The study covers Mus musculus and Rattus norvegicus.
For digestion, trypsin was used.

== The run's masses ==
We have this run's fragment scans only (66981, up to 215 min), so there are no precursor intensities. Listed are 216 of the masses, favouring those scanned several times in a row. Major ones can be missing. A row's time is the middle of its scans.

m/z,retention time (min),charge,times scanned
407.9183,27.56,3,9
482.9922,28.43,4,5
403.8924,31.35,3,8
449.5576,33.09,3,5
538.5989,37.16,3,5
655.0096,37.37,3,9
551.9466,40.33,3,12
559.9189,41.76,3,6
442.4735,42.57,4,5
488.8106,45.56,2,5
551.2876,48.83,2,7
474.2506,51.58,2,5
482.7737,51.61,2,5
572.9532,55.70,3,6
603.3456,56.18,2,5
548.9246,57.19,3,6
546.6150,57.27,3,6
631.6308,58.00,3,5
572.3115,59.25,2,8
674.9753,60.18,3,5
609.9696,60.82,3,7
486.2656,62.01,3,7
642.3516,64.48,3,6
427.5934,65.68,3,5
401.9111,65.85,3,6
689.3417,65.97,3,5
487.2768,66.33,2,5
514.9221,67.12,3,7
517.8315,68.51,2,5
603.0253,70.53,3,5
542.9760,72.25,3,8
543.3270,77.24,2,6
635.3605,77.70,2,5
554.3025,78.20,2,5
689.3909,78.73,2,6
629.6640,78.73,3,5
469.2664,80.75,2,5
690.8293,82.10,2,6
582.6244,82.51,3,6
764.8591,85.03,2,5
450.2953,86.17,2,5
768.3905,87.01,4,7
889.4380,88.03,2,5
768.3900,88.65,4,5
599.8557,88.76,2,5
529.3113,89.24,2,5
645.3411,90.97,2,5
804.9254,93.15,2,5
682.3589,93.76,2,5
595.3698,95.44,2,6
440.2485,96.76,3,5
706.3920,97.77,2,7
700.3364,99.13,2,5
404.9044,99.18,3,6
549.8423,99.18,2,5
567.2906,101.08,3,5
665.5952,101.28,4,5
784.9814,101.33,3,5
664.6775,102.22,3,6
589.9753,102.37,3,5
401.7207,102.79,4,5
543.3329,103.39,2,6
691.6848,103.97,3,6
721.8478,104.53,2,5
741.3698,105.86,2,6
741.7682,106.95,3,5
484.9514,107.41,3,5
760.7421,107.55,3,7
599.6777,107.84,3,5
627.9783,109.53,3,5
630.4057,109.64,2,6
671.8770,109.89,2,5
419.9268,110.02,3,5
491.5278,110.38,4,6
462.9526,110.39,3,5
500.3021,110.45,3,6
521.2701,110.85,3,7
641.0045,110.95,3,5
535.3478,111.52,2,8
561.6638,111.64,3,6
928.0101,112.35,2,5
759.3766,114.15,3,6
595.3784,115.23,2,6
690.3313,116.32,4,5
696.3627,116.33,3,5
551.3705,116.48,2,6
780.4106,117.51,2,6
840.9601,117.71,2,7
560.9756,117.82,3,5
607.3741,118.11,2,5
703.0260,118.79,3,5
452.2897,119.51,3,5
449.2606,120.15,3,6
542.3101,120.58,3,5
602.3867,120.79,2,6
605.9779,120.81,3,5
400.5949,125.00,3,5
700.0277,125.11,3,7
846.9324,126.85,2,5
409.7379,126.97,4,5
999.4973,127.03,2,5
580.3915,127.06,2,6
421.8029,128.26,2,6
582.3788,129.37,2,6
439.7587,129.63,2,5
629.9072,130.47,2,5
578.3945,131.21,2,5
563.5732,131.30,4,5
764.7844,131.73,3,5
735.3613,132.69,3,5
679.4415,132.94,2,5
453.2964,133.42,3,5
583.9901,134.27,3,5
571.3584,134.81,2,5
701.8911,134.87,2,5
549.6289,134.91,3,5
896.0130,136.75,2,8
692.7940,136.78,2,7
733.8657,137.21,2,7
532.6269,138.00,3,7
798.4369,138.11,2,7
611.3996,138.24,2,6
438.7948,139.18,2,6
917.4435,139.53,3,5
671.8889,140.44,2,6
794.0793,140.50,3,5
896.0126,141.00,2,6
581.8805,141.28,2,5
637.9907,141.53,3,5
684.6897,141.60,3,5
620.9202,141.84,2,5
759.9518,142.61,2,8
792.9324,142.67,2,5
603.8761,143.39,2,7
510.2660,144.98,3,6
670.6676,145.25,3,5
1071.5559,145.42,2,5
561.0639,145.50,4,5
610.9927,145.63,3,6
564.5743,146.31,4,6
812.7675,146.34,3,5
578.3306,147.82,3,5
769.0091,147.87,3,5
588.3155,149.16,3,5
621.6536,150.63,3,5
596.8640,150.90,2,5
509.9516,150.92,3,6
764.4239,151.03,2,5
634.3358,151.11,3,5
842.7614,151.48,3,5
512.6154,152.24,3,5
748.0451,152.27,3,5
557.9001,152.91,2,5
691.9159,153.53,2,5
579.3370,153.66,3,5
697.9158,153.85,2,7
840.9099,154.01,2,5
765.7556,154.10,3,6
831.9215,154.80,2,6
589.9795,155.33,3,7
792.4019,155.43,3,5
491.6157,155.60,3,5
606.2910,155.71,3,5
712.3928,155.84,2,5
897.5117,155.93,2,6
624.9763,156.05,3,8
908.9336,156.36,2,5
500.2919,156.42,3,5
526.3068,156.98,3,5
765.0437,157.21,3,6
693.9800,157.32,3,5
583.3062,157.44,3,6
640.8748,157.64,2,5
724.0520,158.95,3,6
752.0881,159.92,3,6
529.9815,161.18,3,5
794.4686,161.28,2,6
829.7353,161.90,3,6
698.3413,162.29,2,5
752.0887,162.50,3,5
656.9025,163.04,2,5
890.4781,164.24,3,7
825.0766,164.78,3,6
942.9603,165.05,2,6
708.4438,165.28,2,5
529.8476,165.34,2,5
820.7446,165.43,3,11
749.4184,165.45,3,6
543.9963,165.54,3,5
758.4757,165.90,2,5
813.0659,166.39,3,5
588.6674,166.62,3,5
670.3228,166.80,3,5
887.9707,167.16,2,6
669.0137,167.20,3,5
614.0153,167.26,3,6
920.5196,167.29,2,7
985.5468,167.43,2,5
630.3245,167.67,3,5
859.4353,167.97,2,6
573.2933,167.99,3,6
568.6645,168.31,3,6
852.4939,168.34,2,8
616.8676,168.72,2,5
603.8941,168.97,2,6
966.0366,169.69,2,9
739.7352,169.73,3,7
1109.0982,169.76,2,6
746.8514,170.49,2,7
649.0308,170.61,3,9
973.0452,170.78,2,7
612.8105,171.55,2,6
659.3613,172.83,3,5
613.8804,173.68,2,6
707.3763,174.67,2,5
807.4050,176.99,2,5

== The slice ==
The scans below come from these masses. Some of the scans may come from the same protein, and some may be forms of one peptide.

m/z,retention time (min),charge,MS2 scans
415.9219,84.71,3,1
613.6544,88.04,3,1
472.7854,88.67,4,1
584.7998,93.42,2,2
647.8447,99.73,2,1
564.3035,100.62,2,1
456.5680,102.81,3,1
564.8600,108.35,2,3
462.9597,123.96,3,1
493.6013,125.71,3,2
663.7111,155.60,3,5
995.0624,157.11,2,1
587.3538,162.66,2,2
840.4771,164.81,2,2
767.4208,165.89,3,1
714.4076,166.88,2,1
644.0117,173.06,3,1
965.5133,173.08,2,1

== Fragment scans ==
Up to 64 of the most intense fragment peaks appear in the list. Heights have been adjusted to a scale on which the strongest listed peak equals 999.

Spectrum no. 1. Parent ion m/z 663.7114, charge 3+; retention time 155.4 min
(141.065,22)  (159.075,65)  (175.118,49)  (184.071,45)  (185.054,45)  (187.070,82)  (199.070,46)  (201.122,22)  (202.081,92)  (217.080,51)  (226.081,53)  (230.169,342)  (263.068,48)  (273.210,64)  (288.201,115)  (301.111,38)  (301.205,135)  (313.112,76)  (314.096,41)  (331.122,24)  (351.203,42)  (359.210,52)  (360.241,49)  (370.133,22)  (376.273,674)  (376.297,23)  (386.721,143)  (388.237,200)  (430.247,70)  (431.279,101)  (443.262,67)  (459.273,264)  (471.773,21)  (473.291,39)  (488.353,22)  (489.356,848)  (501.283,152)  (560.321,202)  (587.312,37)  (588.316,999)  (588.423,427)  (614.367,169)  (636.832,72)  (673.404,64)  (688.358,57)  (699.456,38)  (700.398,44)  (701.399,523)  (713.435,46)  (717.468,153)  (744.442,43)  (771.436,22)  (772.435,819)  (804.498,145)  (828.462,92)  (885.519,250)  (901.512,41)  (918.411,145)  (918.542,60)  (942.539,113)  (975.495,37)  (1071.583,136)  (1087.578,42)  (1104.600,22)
Peaks accounted for:
588.32,b4
489.36,y2
772.44,b6
376.27,y1
701.40,b5
588.42,y3
230.17,intact tag
459.27,b3
885.52,b7
560.32,a4
388.24,b2
717.47,y4
804.50,y5
1071.58,b9
301.21,b1
942.54,b8
431.28,a3
202.08,int(NS)
187.07,int(GE)
313.11,int(ENS-H2O)
159.08,int(SA)
273.21,a1
673.40,a5
918.54,y6
217.08,int(SE)
360.24,a2
199.07,int(SE-H2O)
184.07,int(NS-H2O)
744.44,a6
1087.58,y8-NH3
901.51,y6-NH3
301.11,int(GEN)
699.46,y4-H2O
331.12,int(ENS)
141.07,int(SA-H2O)
1104.60,y8
Candidate: [TMT6plex]-ASAELALGENSEVLK[TMT6plex]
Confidence in the match: very high, 99%
Competing matches: none
From: Aspartate aminotransferase, mitochondrial (Got2, P00507, Rattus norvegicus)

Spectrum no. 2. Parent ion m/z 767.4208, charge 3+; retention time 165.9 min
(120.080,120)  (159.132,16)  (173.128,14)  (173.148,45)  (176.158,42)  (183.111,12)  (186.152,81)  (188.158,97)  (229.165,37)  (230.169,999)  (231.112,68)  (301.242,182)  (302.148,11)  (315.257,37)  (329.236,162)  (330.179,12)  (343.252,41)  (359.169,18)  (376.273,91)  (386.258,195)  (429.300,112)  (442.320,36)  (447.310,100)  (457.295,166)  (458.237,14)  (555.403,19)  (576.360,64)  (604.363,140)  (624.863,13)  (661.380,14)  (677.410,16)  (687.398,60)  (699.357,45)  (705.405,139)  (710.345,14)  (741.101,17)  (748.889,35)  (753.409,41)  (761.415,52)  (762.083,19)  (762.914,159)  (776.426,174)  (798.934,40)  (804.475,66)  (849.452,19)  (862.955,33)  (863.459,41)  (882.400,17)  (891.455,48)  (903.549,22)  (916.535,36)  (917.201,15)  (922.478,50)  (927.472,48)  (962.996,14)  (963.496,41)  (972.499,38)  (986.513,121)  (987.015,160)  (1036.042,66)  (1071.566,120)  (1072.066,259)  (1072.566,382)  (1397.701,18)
Peaks accounted for:
230.17,intact tag
386.26,b2
301.24,a1
776.43,y5
457.30,b3
329.24,b1
987.02,y14++ 13C
762.91,b10++
604.36,b4
705.41,b5
986.51,y14++
120.08,immonium F
429.30,a3
447.31,y2
376.27,y1
804.48,b6
576.36,y3
687.40,b5-H2O
761.42,precursor-H2O+++
922.48,y12++
891.46,y6
927.47,b13++
699.36,y8++
863.46,b12++ 13C
748.89,y9++
862.96,b12++
903.55,b7
1397.70,y8
677.41,a5
963.00,b14++
624.86,y7++
Candidate: [TMT6plex]-VGAFTVVC[Methylthio]K[TMT6plex]DAEEAK[TMT6plex]
Confidence in the match: very high, 99%
Competing matches: none
From: Aspartate aminotransferase, mitochondrial (Got2, P00507, Rattus norvegicus)

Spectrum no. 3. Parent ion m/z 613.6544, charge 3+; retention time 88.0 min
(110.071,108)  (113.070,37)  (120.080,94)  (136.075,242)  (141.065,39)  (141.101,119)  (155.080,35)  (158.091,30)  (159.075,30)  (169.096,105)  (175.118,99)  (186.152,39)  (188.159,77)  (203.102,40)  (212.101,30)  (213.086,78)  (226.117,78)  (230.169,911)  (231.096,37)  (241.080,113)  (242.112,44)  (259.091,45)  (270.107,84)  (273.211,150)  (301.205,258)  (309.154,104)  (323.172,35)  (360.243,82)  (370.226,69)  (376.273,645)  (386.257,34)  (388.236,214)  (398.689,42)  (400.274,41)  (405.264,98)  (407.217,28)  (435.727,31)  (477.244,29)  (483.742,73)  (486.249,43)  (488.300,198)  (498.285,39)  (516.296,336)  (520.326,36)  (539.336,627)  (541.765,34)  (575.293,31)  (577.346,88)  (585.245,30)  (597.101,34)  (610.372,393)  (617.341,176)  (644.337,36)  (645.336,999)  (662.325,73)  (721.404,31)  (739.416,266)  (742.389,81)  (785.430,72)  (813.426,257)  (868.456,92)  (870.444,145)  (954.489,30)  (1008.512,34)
Peaks accounted for:
645.34,b4
230.17,intact tag
376.27,y1
539.34,y2
610.37,y3
516.30,b3
739.42,y4
301.21,b1
813.43,b6
136.08,immonium Y
388.24,b2
488.30,a3
617.34,a4
273.21,a1
870.44,b7
141.10,int(PA-CO)
241.08,int(EE-H2O)
169.10,int(PA)
868.46,y5
360.24,a2
742.39,b5
226.12,int(PAG)
213.09,int(TE-H2O)
662.33,y10++
785.43,a6
370.23,b2-H2O
259.09,int(EE)
203.10,int(TE-CO)
498.29,b3-H2O
141.07,int(GT-H2O)
231.10,int(TE)
1008.51,y7-H2O
721.40,y4-H2O
585.25,int(PAGTEE)
159.08,int(GT)
Candidate: [TMT6plex]-ASQEPAGTEEAYK[TMT6plex]
Confidence in the match: very high, 99%
Competing matches: none
From: Cytoplasmic tRNA 2-thiolation protein 2 (Ctu2, Q3B7U4, Rattus norvegicus)

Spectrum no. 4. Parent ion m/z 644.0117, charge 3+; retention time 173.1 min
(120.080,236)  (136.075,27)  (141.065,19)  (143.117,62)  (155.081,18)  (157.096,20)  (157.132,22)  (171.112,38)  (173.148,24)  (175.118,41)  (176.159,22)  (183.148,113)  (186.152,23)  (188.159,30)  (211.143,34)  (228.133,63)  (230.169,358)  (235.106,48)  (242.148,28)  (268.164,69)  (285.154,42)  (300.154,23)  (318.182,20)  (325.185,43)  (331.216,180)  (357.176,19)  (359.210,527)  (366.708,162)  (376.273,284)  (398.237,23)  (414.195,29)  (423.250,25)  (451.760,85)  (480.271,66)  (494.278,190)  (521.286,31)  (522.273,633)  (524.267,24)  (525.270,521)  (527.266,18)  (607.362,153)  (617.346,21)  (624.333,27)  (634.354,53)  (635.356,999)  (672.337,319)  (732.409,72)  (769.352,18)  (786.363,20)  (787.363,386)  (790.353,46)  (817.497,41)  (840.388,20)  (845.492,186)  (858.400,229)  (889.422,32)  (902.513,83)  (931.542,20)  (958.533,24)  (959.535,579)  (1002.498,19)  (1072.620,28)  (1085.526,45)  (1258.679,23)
Peaks accounted for:
635.36,b3
522.27,b2
959.54,b7
359.21,b1
525.27,y2
787.36,y4
230.17,intact tag
672.34,y3
376.27,y1
120.08,immonium F
858.40,y5
494.28,a2
845.49,b5
331.22,a1
607.36,a3
183.15,int(LP-CO)
902.51,b6
732.41,b4
268.16,int(PIG)
228.13,int(IGG)
143.12,int(IG-CO)
1085.53,y8
325.19,int(PIGG)
817.50,a5
171.11,int(IG)
211.14,int(LP)
242.15,int(GLA)
1072.62,b8
136.08,immonium Y
300.15,int(LAD)
1258.68,b10
617.35,b3-H2O
840.39,y5-H2O
931.54,a7
357.18,int(GLAD)
769.35,y4-H2O
Candidate: [TMT6plex]-EYLPIGGLADFC[Methylthio]K[TMT6plex]
Confidence in the match: very high, 99%
Competing matches: none
From: Aspartate aminotransferase, mitochondrial (Got2, P00507, Rattus norvegicus)

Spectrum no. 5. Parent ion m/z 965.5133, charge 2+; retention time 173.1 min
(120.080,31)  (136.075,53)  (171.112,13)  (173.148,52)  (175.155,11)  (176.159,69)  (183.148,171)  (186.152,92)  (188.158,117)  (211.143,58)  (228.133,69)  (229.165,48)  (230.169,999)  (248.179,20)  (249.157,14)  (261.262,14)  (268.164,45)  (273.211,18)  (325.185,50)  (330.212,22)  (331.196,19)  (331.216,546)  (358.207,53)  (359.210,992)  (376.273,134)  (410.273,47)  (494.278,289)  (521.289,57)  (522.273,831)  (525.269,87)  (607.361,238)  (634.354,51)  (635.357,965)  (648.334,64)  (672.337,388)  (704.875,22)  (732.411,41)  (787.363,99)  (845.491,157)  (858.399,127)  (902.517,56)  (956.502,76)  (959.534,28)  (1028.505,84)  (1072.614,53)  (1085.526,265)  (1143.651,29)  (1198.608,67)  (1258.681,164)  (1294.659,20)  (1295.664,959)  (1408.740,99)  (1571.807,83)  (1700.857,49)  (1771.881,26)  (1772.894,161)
The same neutral mass as scan 4, at another charge and at about the same time. Shared peaks include that scan's b8, b10, y1, y2, y3, y4, y5 and y8.
Peaks accounted for:
230.17,intact tag
359.21,b1
635.36,b3
1295.66,y10
522.27,b2
331.22,a1
672.34,y3
494.28,a2
1085.53,y8
607.36,a3
183.15,int(LP-CO)
1258.68,b10
845.49,b5
376.27,y1
858.40,y5
1408.74,y11
787.36,y4
525.27,y2
1028.51,y7
1571.81,y12
956.50,precursor-H2O++
228.13,int(IGG)
1198.61,y9
648.33,y10++
211.14,int(LP)
902.52,b6
1072.61,b8
136.08,immonium Y
325.19,int(PIGG)
268.16,int(PIG)
732.41,b4
120.08,immonium F
1143.65,b9
959.53,b7
704.88,y11++
171.11,int(IG)
Candidate: [TMT6plex]-EYLPIGGLADFC[Methylthio]K[TMT6plex]
Confidence in the match: very high, 99%
Competing matches: none
From: Aspartate aminotransferase, mitochondrial (Got2, P00507, Rattus norvegicus)

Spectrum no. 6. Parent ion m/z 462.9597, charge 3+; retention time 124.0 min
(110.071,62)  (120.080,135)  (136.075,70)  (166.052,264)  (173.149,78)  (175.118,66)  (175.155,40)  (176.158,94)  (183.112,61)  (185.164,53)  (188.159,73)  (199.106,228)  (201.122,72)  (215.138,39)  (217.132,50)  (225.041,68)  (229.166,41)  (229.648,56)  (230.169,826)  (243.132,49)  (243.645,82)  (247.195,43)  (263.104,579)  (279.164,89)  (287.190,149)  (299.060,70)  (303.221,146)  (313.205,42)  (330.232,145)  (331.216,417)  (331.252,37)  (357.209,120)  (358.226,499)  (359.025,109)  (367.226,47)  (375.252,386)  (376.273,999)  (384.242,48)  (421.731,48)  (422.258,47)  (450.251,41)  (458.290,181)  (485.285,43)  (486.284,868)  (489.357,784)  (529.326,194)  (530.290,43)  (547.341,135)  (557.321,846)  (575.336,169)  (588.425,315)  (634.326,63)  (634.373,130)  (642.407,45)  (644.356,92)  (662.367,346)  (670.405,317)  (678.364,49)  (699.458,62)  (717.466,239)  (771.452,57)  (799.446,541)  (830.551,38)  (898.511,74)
Peaks accounted for:
376.27,y1
486.28,b2
557.32,b3
230.17,intact tag
489.36,y2
799.45,b5
358.23,b1
670.41,b4
588.43,y3
717.47,y4
529.33,a3
458.29,a2
330.23,a1
898.51,b6
699.46,y4-H2O
771.45,a5
243.13,int(LE)
642.41,a4
215.14,int(LE-CO)
830.55,y5
Candidate: [TMT6plex]-QQALEVIK[TMT6plex]
Confidence in the match: very high, 99%
Competing matches: none
From: Ribosome maturation protein SBDS (Sbds, Q5RK30, Rattus norvegicus)

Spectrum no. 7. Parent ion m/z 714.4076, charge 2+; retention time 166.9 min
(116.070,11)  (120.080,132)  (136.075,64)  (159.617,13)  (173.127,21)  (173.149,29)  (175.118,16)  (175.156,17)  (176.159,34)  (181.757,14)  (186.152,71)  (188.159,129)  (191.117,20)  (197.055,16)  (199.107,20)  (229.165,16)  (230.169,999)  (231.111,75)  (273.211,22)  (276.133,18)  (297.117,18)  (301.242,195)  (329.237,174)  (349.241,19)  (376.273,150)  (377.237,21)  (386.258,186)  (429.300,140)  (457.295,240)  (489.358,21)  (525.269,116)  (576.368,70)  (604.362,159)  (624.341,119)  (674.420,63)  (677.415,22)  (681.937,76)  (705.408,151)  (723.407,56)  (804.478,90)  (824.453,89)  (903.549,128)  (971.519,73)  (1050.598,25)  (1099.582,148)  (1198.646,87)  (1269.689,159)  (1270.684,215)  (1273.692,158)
Against scan 2, the neutral mass is about 872.44 Da lighter. Shared peaks include scan 2's b1, b2, b3, b4, b5, b6, b7 and y1. Moved by the same mass: that scan's y8 to 525.27 (y2 here).
Peaks accounted for:
230.17,intact tag
457.30,b3
301.24,a1
386.26,b2
329.24,b1
604.36,b4
705.41,b5
376.27,y1
1099.58,y8
429.30,a3
120.08,immonium F
903.55,b7
624.34,y3
525.27,y2
804.48,b6
824.45,y5
971.52,y6
576.37,a4
723.41,y4
677.42,a5
276.13,int(GAF)
Candidate: [TMT6plex]-VGAFTVVC[Methylthio]K[TMT6plex]
Confidence in the match: very high, 99%
Competing matches: none
From: Aspartate aminotransferase, mitochondrial (Got2, P00507, Rattus norvegicus)

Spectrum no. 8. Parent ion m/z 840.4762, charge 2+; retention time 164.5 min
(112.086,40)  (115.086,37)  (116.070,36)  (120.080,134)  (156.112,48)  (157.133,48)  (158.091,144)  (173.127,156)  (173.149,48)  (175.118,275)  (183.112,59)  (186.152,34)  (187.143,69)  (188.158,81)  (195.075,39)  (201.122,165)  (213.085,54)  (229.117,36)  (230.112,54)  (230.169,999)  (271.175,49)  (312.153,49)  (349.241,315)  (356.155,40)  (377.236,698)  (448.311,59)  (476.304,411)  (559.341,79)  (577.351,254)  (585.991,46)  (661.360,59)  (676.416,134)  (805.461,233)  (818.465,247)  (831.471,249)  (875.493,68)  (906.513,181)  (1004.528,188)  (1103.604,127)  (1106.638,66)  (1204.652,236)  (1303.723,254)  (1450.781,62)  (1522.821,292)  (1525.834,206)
Peaks accounted for:
230.17,intact tag
377.24,b1
476.30,b2
349.24,a1
175.12,y1
1303.72,y13
577.35,b3
831.47,precursor-H2O++
1204.65,y12
805.46,b5
1004.53,y10
906.51,b6
201.12,int(VT)
173.13,int(VT-CO)
158.09,y1-NH3
676.42,b4
120.08,immonium F
1103.60,y11
559.34,b3-H2O
875.49,y9
1106.64,b8
183.11,int(VT-H2O)
661.36,y7
448.31,a2
230.11,int(TGA)
271.18,y2-NH3
112.09,immonium R-NH3
229.12,int(VQ[Deamidated])
Candidate: [TMT6plex]-FVTVQ[Deamidated]TISGTGALR
Confidence in the match: very high, 99%
Competing matches: none
From: Aspartate aminotransferase, mitochondrial (Got2, P00507, Rattus norvegicus)

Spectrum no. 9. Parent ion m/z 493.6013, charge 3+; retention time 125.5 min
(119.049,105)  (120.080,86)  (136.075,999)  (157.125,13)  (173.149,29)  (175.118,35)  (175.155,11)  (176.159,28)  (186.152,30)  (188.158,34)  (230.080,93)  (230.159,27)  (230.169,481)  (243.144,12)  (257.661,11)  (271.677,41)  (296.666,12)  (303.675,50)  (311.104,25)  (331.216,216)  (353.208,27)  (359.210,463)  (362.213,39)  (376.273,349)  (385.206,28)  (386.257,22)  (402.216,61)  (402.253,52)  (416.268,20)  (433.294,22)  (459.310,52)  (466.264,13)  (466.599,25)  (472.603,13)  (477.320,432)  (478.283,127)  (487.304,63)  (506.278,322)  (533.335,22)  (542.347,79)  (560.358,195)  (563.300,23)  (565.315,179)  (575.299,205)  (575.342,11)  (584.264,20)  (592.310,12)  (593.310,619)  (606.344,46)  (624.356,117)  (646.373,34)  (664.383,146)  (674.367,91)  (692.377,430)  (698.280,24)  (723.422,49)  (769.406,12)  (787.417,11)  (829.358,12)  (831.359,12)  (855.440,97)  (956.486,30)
Peaks accounted for:
136.08,immonium Y
593.31,b3
230.17,intact tag
359.21,b1
477.32,y2
692.38,b4
376.27,y1
506.28,b2
331.22,a1
575.30,b3-H2O
560.36,y3-CH4SO
565.32,a3
664.38,a4
478.28,a2
624.36,y3
855.44,b5
674.37,b4-H2O
120.08,immonium F
459.31,y2-H2O
303.68,y3-H2O++
723.42,y4-CH4SO
606.34,y3-H2O
956.49,y6-NH3
385.21,y4-H2O++
230.16,y2-H2O++
311.10,int(YM[Oxidation])
769.41,y4-H2O
787.42,y4
Candidate: [TMT6plex]-EFSVYM[Oxidation]TK[TMT6plex]
Confidence in the match: very high, 99%
Competing matches: none
From: Aspartate aminotransferase, mitochondrial (Got2, P00507, Rattus norvegicus)

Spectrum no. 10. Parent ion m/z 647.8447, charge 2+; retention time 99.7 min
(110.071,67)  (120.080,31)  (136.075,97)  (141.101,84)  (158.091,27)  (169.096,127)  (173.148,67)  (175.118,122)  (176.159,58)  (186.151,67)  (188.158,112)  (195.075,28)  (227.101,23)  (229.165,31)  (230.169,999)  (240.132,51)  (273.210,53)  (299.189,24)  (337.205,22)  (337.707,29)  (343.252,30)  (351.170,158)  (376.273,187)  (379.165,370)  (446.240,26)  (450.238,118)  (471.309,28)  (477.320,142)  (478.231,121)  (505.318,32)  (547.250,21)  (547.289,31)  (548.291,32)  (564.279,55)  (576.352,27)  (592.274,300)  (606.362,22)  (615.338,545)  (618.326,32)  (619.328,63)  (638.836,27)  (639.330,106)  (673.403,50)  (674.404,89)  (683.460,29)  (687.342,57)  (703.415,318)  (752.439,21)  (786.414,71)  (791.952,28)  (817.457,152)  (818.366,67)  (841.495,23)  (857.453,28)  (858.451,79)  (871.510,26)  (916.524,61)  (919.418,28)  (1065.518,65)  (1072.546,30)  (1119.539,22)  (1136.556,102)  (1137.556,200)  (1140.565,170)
Peaks accounted for:
230.17,intact tag
379.17,b1
703.42,y4
592.27,b3
376.27,y1
351.17,a1
817.46,y5
477.32,y2
478.23,b2
450.24,a2
639.33,precursor-NH3++
818.37,b5
916.52,y6
564.28,a3
919.42,b6
638.84,precursor-H2O++
606.36,y3
Candidate: [TMT6plex]-C[Methylthio]VNPETK[TMT6plex]
Confidence in the match: very high, 99%
Competing matches: none
From: Ribosome maturation protein SBDS (Sbds, Q5RK30, Rattus norvegicus)

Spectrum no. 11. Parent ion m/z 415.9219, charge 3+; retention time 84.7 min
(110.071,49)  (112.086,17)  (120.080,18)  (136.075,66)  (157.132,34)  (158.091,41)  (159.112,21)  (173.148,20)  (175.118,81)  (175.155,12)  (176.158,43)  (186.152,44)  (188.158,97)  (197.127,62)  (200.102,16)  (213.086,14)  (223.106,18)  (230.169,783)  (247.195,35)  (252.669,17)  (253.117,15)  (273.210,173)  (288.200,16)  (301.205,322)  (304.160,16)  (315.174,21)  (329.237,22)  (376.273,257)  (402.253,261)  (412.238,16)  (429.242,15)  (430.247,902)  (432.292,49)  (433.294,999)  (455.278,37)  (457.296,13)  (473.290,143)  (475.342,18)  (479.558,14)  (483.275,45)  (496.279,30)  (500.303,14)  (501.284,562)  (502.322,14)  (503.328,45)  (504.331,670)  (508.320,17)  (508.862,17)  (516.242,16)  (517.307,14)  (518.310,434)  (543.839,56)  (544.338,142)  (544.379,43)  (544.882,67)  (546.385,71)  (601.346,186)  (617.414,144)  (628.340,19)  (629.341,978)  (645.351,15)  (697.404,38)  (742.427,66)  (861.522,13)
Peaks accounted for:
433.29,y2
629.34,b4
430.25,b2
230.17,intact tag
504.33,y3
501.28,b3
301.21,b1
402.25,a2
376.27,y1
601.35,a4
273.21,a1
617.41,y4
473.29,a3
742.43,b5
483.28,b3-H2O
252.67,y3++
412.24,b2-H2O
200.10,int(AQ)
Candidate: [TMT6plex]-AEAQIAGK[TMT6plex]
Confidence in the match: very high, 99%
Competing matches: none
From: Aspartate aminotransferase, mitochondrial (Got2, P00507, Rattus norvegicus)

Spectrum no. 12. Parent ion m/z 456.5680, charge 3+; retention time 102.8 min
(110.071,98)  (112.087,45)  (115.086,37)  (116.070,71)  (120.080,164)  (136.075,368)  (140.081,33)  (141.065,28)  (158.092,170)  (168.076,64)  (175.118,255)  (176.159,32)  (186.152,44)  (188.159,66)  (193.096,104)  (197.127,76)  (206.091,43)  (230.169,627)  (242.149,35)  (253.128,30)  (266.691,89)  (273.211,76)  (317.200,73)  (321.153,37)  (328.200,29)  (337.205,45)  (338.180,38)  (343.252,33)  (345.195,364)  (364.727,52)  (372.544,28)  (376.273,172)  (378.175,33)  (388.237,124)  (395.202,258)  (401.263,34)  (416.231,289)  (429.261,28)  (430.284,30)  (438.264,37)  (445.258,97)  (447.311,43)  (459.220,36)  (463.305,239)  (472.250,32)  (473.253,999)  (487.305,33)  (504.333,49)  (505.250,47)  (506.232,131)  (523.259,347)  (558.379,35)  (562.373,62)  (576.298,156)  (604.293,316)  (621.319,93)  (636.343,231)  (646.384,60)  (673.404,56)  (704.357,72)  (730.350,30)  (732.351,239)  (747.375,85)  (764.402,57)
Peaks accounted for:
473.25,b3
230.17,intact tag
136.08,immonium Y
345.20,b1
523.26,y4
604.29,b4
416.23,b2
395.20,y3
175.12,y1
732.35,b5
636.34,y5
158.09,y1-NH3
576.30,a4
506.23,y4-NH3
388.24,a2
445.26,a3
747.38,y6-NH3
317.20,a1
704.36,a5
764.40,y6
505.25,y4-H2O
112.09,immonium R-NH3
338.18,y2
321.15,y2-NH3
242.15,int(QL)
378.18,y3-NH3
Candidate: [TMT6plex]-DAGMQLQGYR
Confidence in the match: very high, 99%
Competing matches: none
From: Aspartate aminotransferase, mitochondrial (Got2, P00507, Rattus norvegicus)

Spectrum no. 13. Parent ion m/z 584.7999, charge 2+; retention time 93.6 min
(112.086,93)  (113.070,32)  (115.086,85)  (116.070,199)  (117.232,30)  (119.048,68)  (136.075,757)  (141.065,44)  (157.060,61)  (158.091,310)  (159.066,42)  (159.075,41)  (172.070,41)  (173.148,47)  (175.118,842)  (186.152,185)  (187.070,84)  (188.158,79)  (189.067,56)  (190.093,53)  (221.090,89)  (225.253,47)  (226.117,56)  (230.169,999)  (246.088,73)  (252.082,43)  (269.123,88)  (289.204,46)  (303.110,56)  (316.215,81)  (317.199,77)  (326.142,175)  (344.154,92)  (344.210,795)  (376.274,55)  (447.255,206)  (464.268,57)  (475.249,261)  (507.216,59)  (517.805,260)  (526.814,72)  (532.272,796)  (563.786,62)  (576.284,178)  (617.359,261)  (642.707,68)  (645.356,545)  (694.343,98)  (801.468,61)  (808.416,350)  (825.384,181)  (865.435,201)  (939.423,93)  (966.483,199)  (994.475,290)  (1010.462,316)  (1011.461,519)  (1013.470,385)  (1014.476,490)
Peaks accounted for:
230.17,intact tag
175.12,y1
532.27,b3
344.21,b1
136.08,immonium Y
645.36,b4
808.42,b5
158.09,y1-NH3
994.48,b7
617.36,a4
475.25,b2
447.26,a2
865.44,b6
966.48,a7
825.38,y7
576.28,precursor-NH3++
694.34,y6
112.09,immonium R-NH3
344.15,y3-NH3
221.09,int(YG)
187.07,int(GE)
316.22,a1
507.22,y4-NH3
189.07,int(MG)
159.08,int(GE-CO)
Candidate: [TMT6plex]-NMGLYGER
Confidence in the match: very high, 99%
Competing matches: none
From: Aspartate aminotransferase, mitochondrial (Got2, P00507, Rattus norvegicus)

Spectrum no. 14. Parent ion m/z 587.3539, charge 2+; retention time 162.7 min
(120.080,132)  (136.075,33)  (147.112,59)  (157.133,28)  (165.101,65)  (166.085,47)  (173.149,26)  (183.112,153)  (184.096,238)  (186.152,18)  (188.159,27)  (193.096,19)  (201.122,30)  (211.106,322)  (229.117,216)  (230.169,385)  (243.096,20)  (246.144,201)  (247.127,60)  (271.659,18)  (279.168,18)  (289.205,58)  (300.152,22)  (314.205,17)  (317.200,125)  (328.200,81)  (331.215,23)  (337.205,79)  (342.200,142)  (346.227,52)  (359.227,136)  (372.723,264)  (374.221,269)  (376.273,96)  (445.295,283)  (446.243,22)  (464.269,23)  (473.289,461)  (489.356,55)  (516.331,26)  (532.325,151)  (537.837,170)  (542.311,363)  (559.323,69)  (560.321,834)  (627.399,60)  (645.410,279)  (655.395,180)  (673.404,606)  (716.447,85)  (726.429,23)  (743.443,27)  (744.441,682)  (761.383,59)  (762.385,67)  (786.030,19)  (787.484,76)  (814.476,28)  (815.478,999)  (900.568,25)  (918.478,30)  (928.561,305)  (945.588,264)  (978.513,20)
Peaks accounted for: no assignments
Candidate: none found

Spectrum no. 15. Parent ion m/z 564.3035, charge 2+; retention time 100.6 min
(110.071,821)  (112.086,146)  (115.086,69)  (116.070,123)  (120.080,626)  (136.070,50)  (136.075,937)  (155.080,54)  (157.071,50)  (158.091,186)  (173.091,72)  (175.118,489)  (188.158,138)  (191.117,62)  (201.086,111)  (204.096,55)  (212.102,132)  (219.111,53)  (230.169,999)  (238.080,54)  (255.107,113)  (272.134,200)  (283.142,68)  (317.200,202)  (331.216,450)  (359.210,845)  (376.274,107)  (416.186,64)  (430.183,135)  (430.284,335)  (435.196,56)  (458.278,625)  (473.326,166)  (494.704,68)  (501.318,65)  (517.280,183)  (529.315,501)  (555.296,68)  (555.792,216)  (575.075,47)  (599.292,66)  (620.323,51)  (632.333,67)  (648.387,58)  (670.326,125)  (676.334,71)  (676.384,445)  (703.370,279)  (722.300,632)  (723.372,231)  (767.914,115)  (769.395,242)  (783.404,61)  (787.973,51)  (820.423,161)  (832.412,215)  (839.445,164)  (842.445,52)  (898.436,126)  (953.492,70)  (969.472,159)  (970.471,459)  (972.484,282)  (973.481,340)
Peaks accounted for:
230.17,intact tag
136.08,immonium Y
359.21,b1
120.08,immonium F
458.28,b2
529.32,b3
175.12,y1
331.22,a1
676.38,b4
430.28,a2
769.40,y6
555.79,precursor-NH3++
272.13,y2-NH3
158.09,y1-NH3
839.45,b5
112.09,immonium R-NH3
670.33,y5
953.49,b6
555.30,precursor-H2O++
599.29,y4
501.32,a3
191.12,int(AF-CO)
648.39,a4
435.20,y3-NH3
219.11,int(AF)
Candidate: [TMT6plex]-EVAFYNR
Confidence in the match: very high, 99%
Competing matches: none
From: Cytoplasmic tRNA 2-thiolation protein 2 (Ctu2, Q3B7U4, Rattus norvegicus)

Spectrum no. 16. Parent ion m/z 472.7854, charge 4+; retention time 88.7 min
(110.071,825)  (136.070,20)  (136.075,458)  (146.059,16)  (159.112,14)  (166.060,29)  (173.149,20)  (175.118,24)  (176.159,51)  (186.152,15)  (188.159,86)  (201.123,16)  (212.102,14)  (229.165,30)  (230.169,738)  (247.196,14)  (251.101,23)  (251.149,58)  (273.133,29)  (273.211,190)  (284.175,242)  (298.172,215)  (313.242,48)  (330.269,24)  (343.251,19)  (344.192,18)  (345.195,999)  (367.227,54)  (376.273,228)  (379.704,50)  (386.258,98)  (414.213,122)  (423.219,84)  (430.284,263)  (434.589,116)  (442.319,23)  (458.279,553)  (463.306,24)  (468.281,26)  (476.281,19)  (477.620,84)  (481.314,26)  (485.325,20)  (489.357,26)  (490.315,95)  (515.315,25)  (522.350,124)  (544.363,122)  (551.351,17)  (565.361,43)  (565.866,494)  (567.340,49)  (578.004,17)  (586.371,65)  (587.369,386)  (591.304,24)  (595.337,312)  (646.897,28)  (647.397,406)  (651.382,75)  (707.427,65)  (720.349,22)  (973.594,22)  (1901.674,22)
Peaks accounted for:
345.20,b1
110.07,immonium H
230.17,intact tag
458.28,b2
565.87,y6++
136.08,immonium Y
647.40,y7++
587.37,y3
595.34,b3
430.28,a2
376.27,y1
298.17,b3++
522.35,y5++
544.36,int(SVK[TMT6plex])
414.21,b5-H2O++
434.59,b7+++
490.32,y2
423.22,b5++
477.62,y8+++
651.38,b7++
707.43,int(YSVK[TMT6plex])
251.15,int(IH)
379.70,b4++
567.34,a3
468.28,precursor-H2O++++
515.32,y9+++
251.10,int(YS)
212.10,int(PN)
Candidate: [TMT6plex]-DIHYSVK[TMT6plex]PNK[TMT6plex]
Confidence in the match: very high, 99%
Competing matches: none
From: Ribosome maturation protein SBDS (Sbds, Q5RK30, Rattus norvegicus)

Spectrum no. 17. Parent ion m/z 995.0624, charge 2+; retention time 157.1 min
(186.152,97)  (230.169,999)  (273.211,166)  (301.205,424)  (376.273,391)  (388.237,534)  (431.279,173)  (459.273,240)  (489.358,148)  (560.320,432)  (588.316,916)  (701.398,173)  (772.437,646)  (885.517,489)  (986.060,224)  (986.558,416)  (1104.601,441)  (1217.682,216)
Same neutral mass as scan 1, at another charge, but 2 min later. Recurring here: scan 1's b3, b4, b5, b6, b7, y1, y2 and y8.
Peaks accounted for:
230.17,intact tag
588.32,b4
772.44,b6
388.24,b2
885.52,b7
1104.60,y8
560.32,a4
301.21,b1
986.56,precursor-H2O++ 13C
376.27,y1
459.27,b3
986.06,precursor-H2O++
1217.68,y9
701.40,b5
431.28,a3
273.21,a1
489.36,y2
Candidate: [TMT6plex]-ASAELALGENSEVLK[TMT6plex]
Confidence in the match: very high, 99%
Competing matches: none
From: Aspartate aminotransferase, mitochondrial (Got2, P00507, Rattus norvegicus)

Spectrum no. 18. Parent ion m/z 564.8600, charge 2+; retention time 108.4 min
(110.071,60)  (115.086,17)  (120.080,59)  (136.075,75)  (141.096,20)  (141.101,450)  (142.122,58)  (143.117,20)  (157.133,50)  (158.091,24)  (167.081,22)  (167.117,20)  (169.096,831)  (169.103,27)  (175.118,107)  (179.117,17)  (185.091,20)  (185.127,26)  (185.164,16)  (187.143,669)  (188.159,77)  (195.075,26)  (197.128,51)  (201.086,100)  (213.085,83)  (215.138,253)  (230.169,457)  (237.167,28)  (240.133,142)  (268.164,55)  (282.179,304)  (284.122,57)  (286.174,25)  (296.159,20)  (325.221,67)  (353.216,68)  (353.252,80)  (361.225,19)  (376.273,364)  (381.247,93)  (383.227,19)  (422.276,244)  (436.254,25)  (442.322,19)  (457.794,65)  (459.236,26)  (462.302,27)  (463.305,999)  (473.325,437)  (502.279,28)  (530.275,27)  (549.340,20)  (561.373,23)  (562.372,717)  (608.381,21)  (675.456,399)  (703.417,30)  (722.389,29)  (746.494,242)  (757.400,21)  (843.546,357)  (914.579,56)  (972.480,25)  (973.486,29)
Peaks accounted for: no assignments
Candidate: unknown

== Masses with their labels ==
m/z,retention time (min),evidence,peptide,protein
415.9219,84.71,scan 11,[TMT6plex]-AEAQIAGK[TMT6plex],Got2
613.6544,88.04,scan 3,[TMT6plex]-ASQEPAGTEEAYK[TMT6plex],Ctu2
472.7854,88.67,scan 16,[TMT6plex]-DIHYSVK[TMT6plex]PNK[TMT6plex],Sbds
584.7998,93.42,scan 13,[TMT6plex]-NMGLYGER,Got2
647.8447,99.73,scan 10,[TMT6plex]-C[Methylthio]VNPETK[TMT6plex],Sbds
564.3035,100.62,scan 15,[TMT6plex]-EVAFYNR,Ctu2
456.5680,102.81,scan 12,[TMT6plex]-DAGMQLQGYR,Got2
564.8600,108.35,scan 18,unknown,-
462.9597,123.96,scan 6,[TMT6plex]-QQALEVIK[TMT6plex],Sbds
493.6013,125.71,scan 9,[TMT6plex]-EFSVYM[Oxidation]TK[TMT6plex],Got2
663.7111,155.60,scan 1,[TMT6plex]-ASAELALGENSEVLK[TMT6plex],Got2
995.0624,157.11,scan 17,[TMT6plex]-ASAELALGENSEVLK[TMT6plex],Got2
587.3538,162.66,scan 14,unknown,-
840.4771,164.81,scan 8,[TMT6plex]-FVTVQ[Deamidated]TISGTGALR,Got2
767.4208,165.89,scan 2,[TMT6plex]-VGAFTVVC[Methylthio]K[TMT6plex]DAEEAK[TMT6plex],Got2
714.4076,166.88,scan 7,[TMT6plex]-VGAFTVVC[Methylthio]K[TMT6plex],Got2
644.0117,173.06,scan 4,[TMT6plex]-EYLPIGGLADFC[Methylthio]K[TMT6plex],Got2
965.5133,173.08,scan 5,[TMT6plex]-EYLPIGGLADFC[Methylthio]K[TMT6plex],Got2

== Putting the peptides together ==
- Scans 1, 2, 4, 5, 7, 8, 9, 11, 12, 13 and 17: 9 peptides of Aspartate aminotransferase, mitochondrial (Got2, P00507, Rattus norvegicus). These scans cover residues 83-90, 95-122, 126-139, 171-180, 280-302 and 397-404 of its 430 residues.
- Scans 3 and 15: 2 peptides of Cytoplasmic tRNA 2-thiolation protein 2 (Ctu2, Q3B7U4, Rattus norvegicus). These scans cover residues 163-175 and 315-321 of its 528 residues.
- Scans 6, 10 and 16: 3 peptides of Ribosome maturation protein SBDS (Sbds, Q5RK30, Rattus norvegicus). These scans cover residues 119-125, 139-148 and 152-159 of its 250 residues.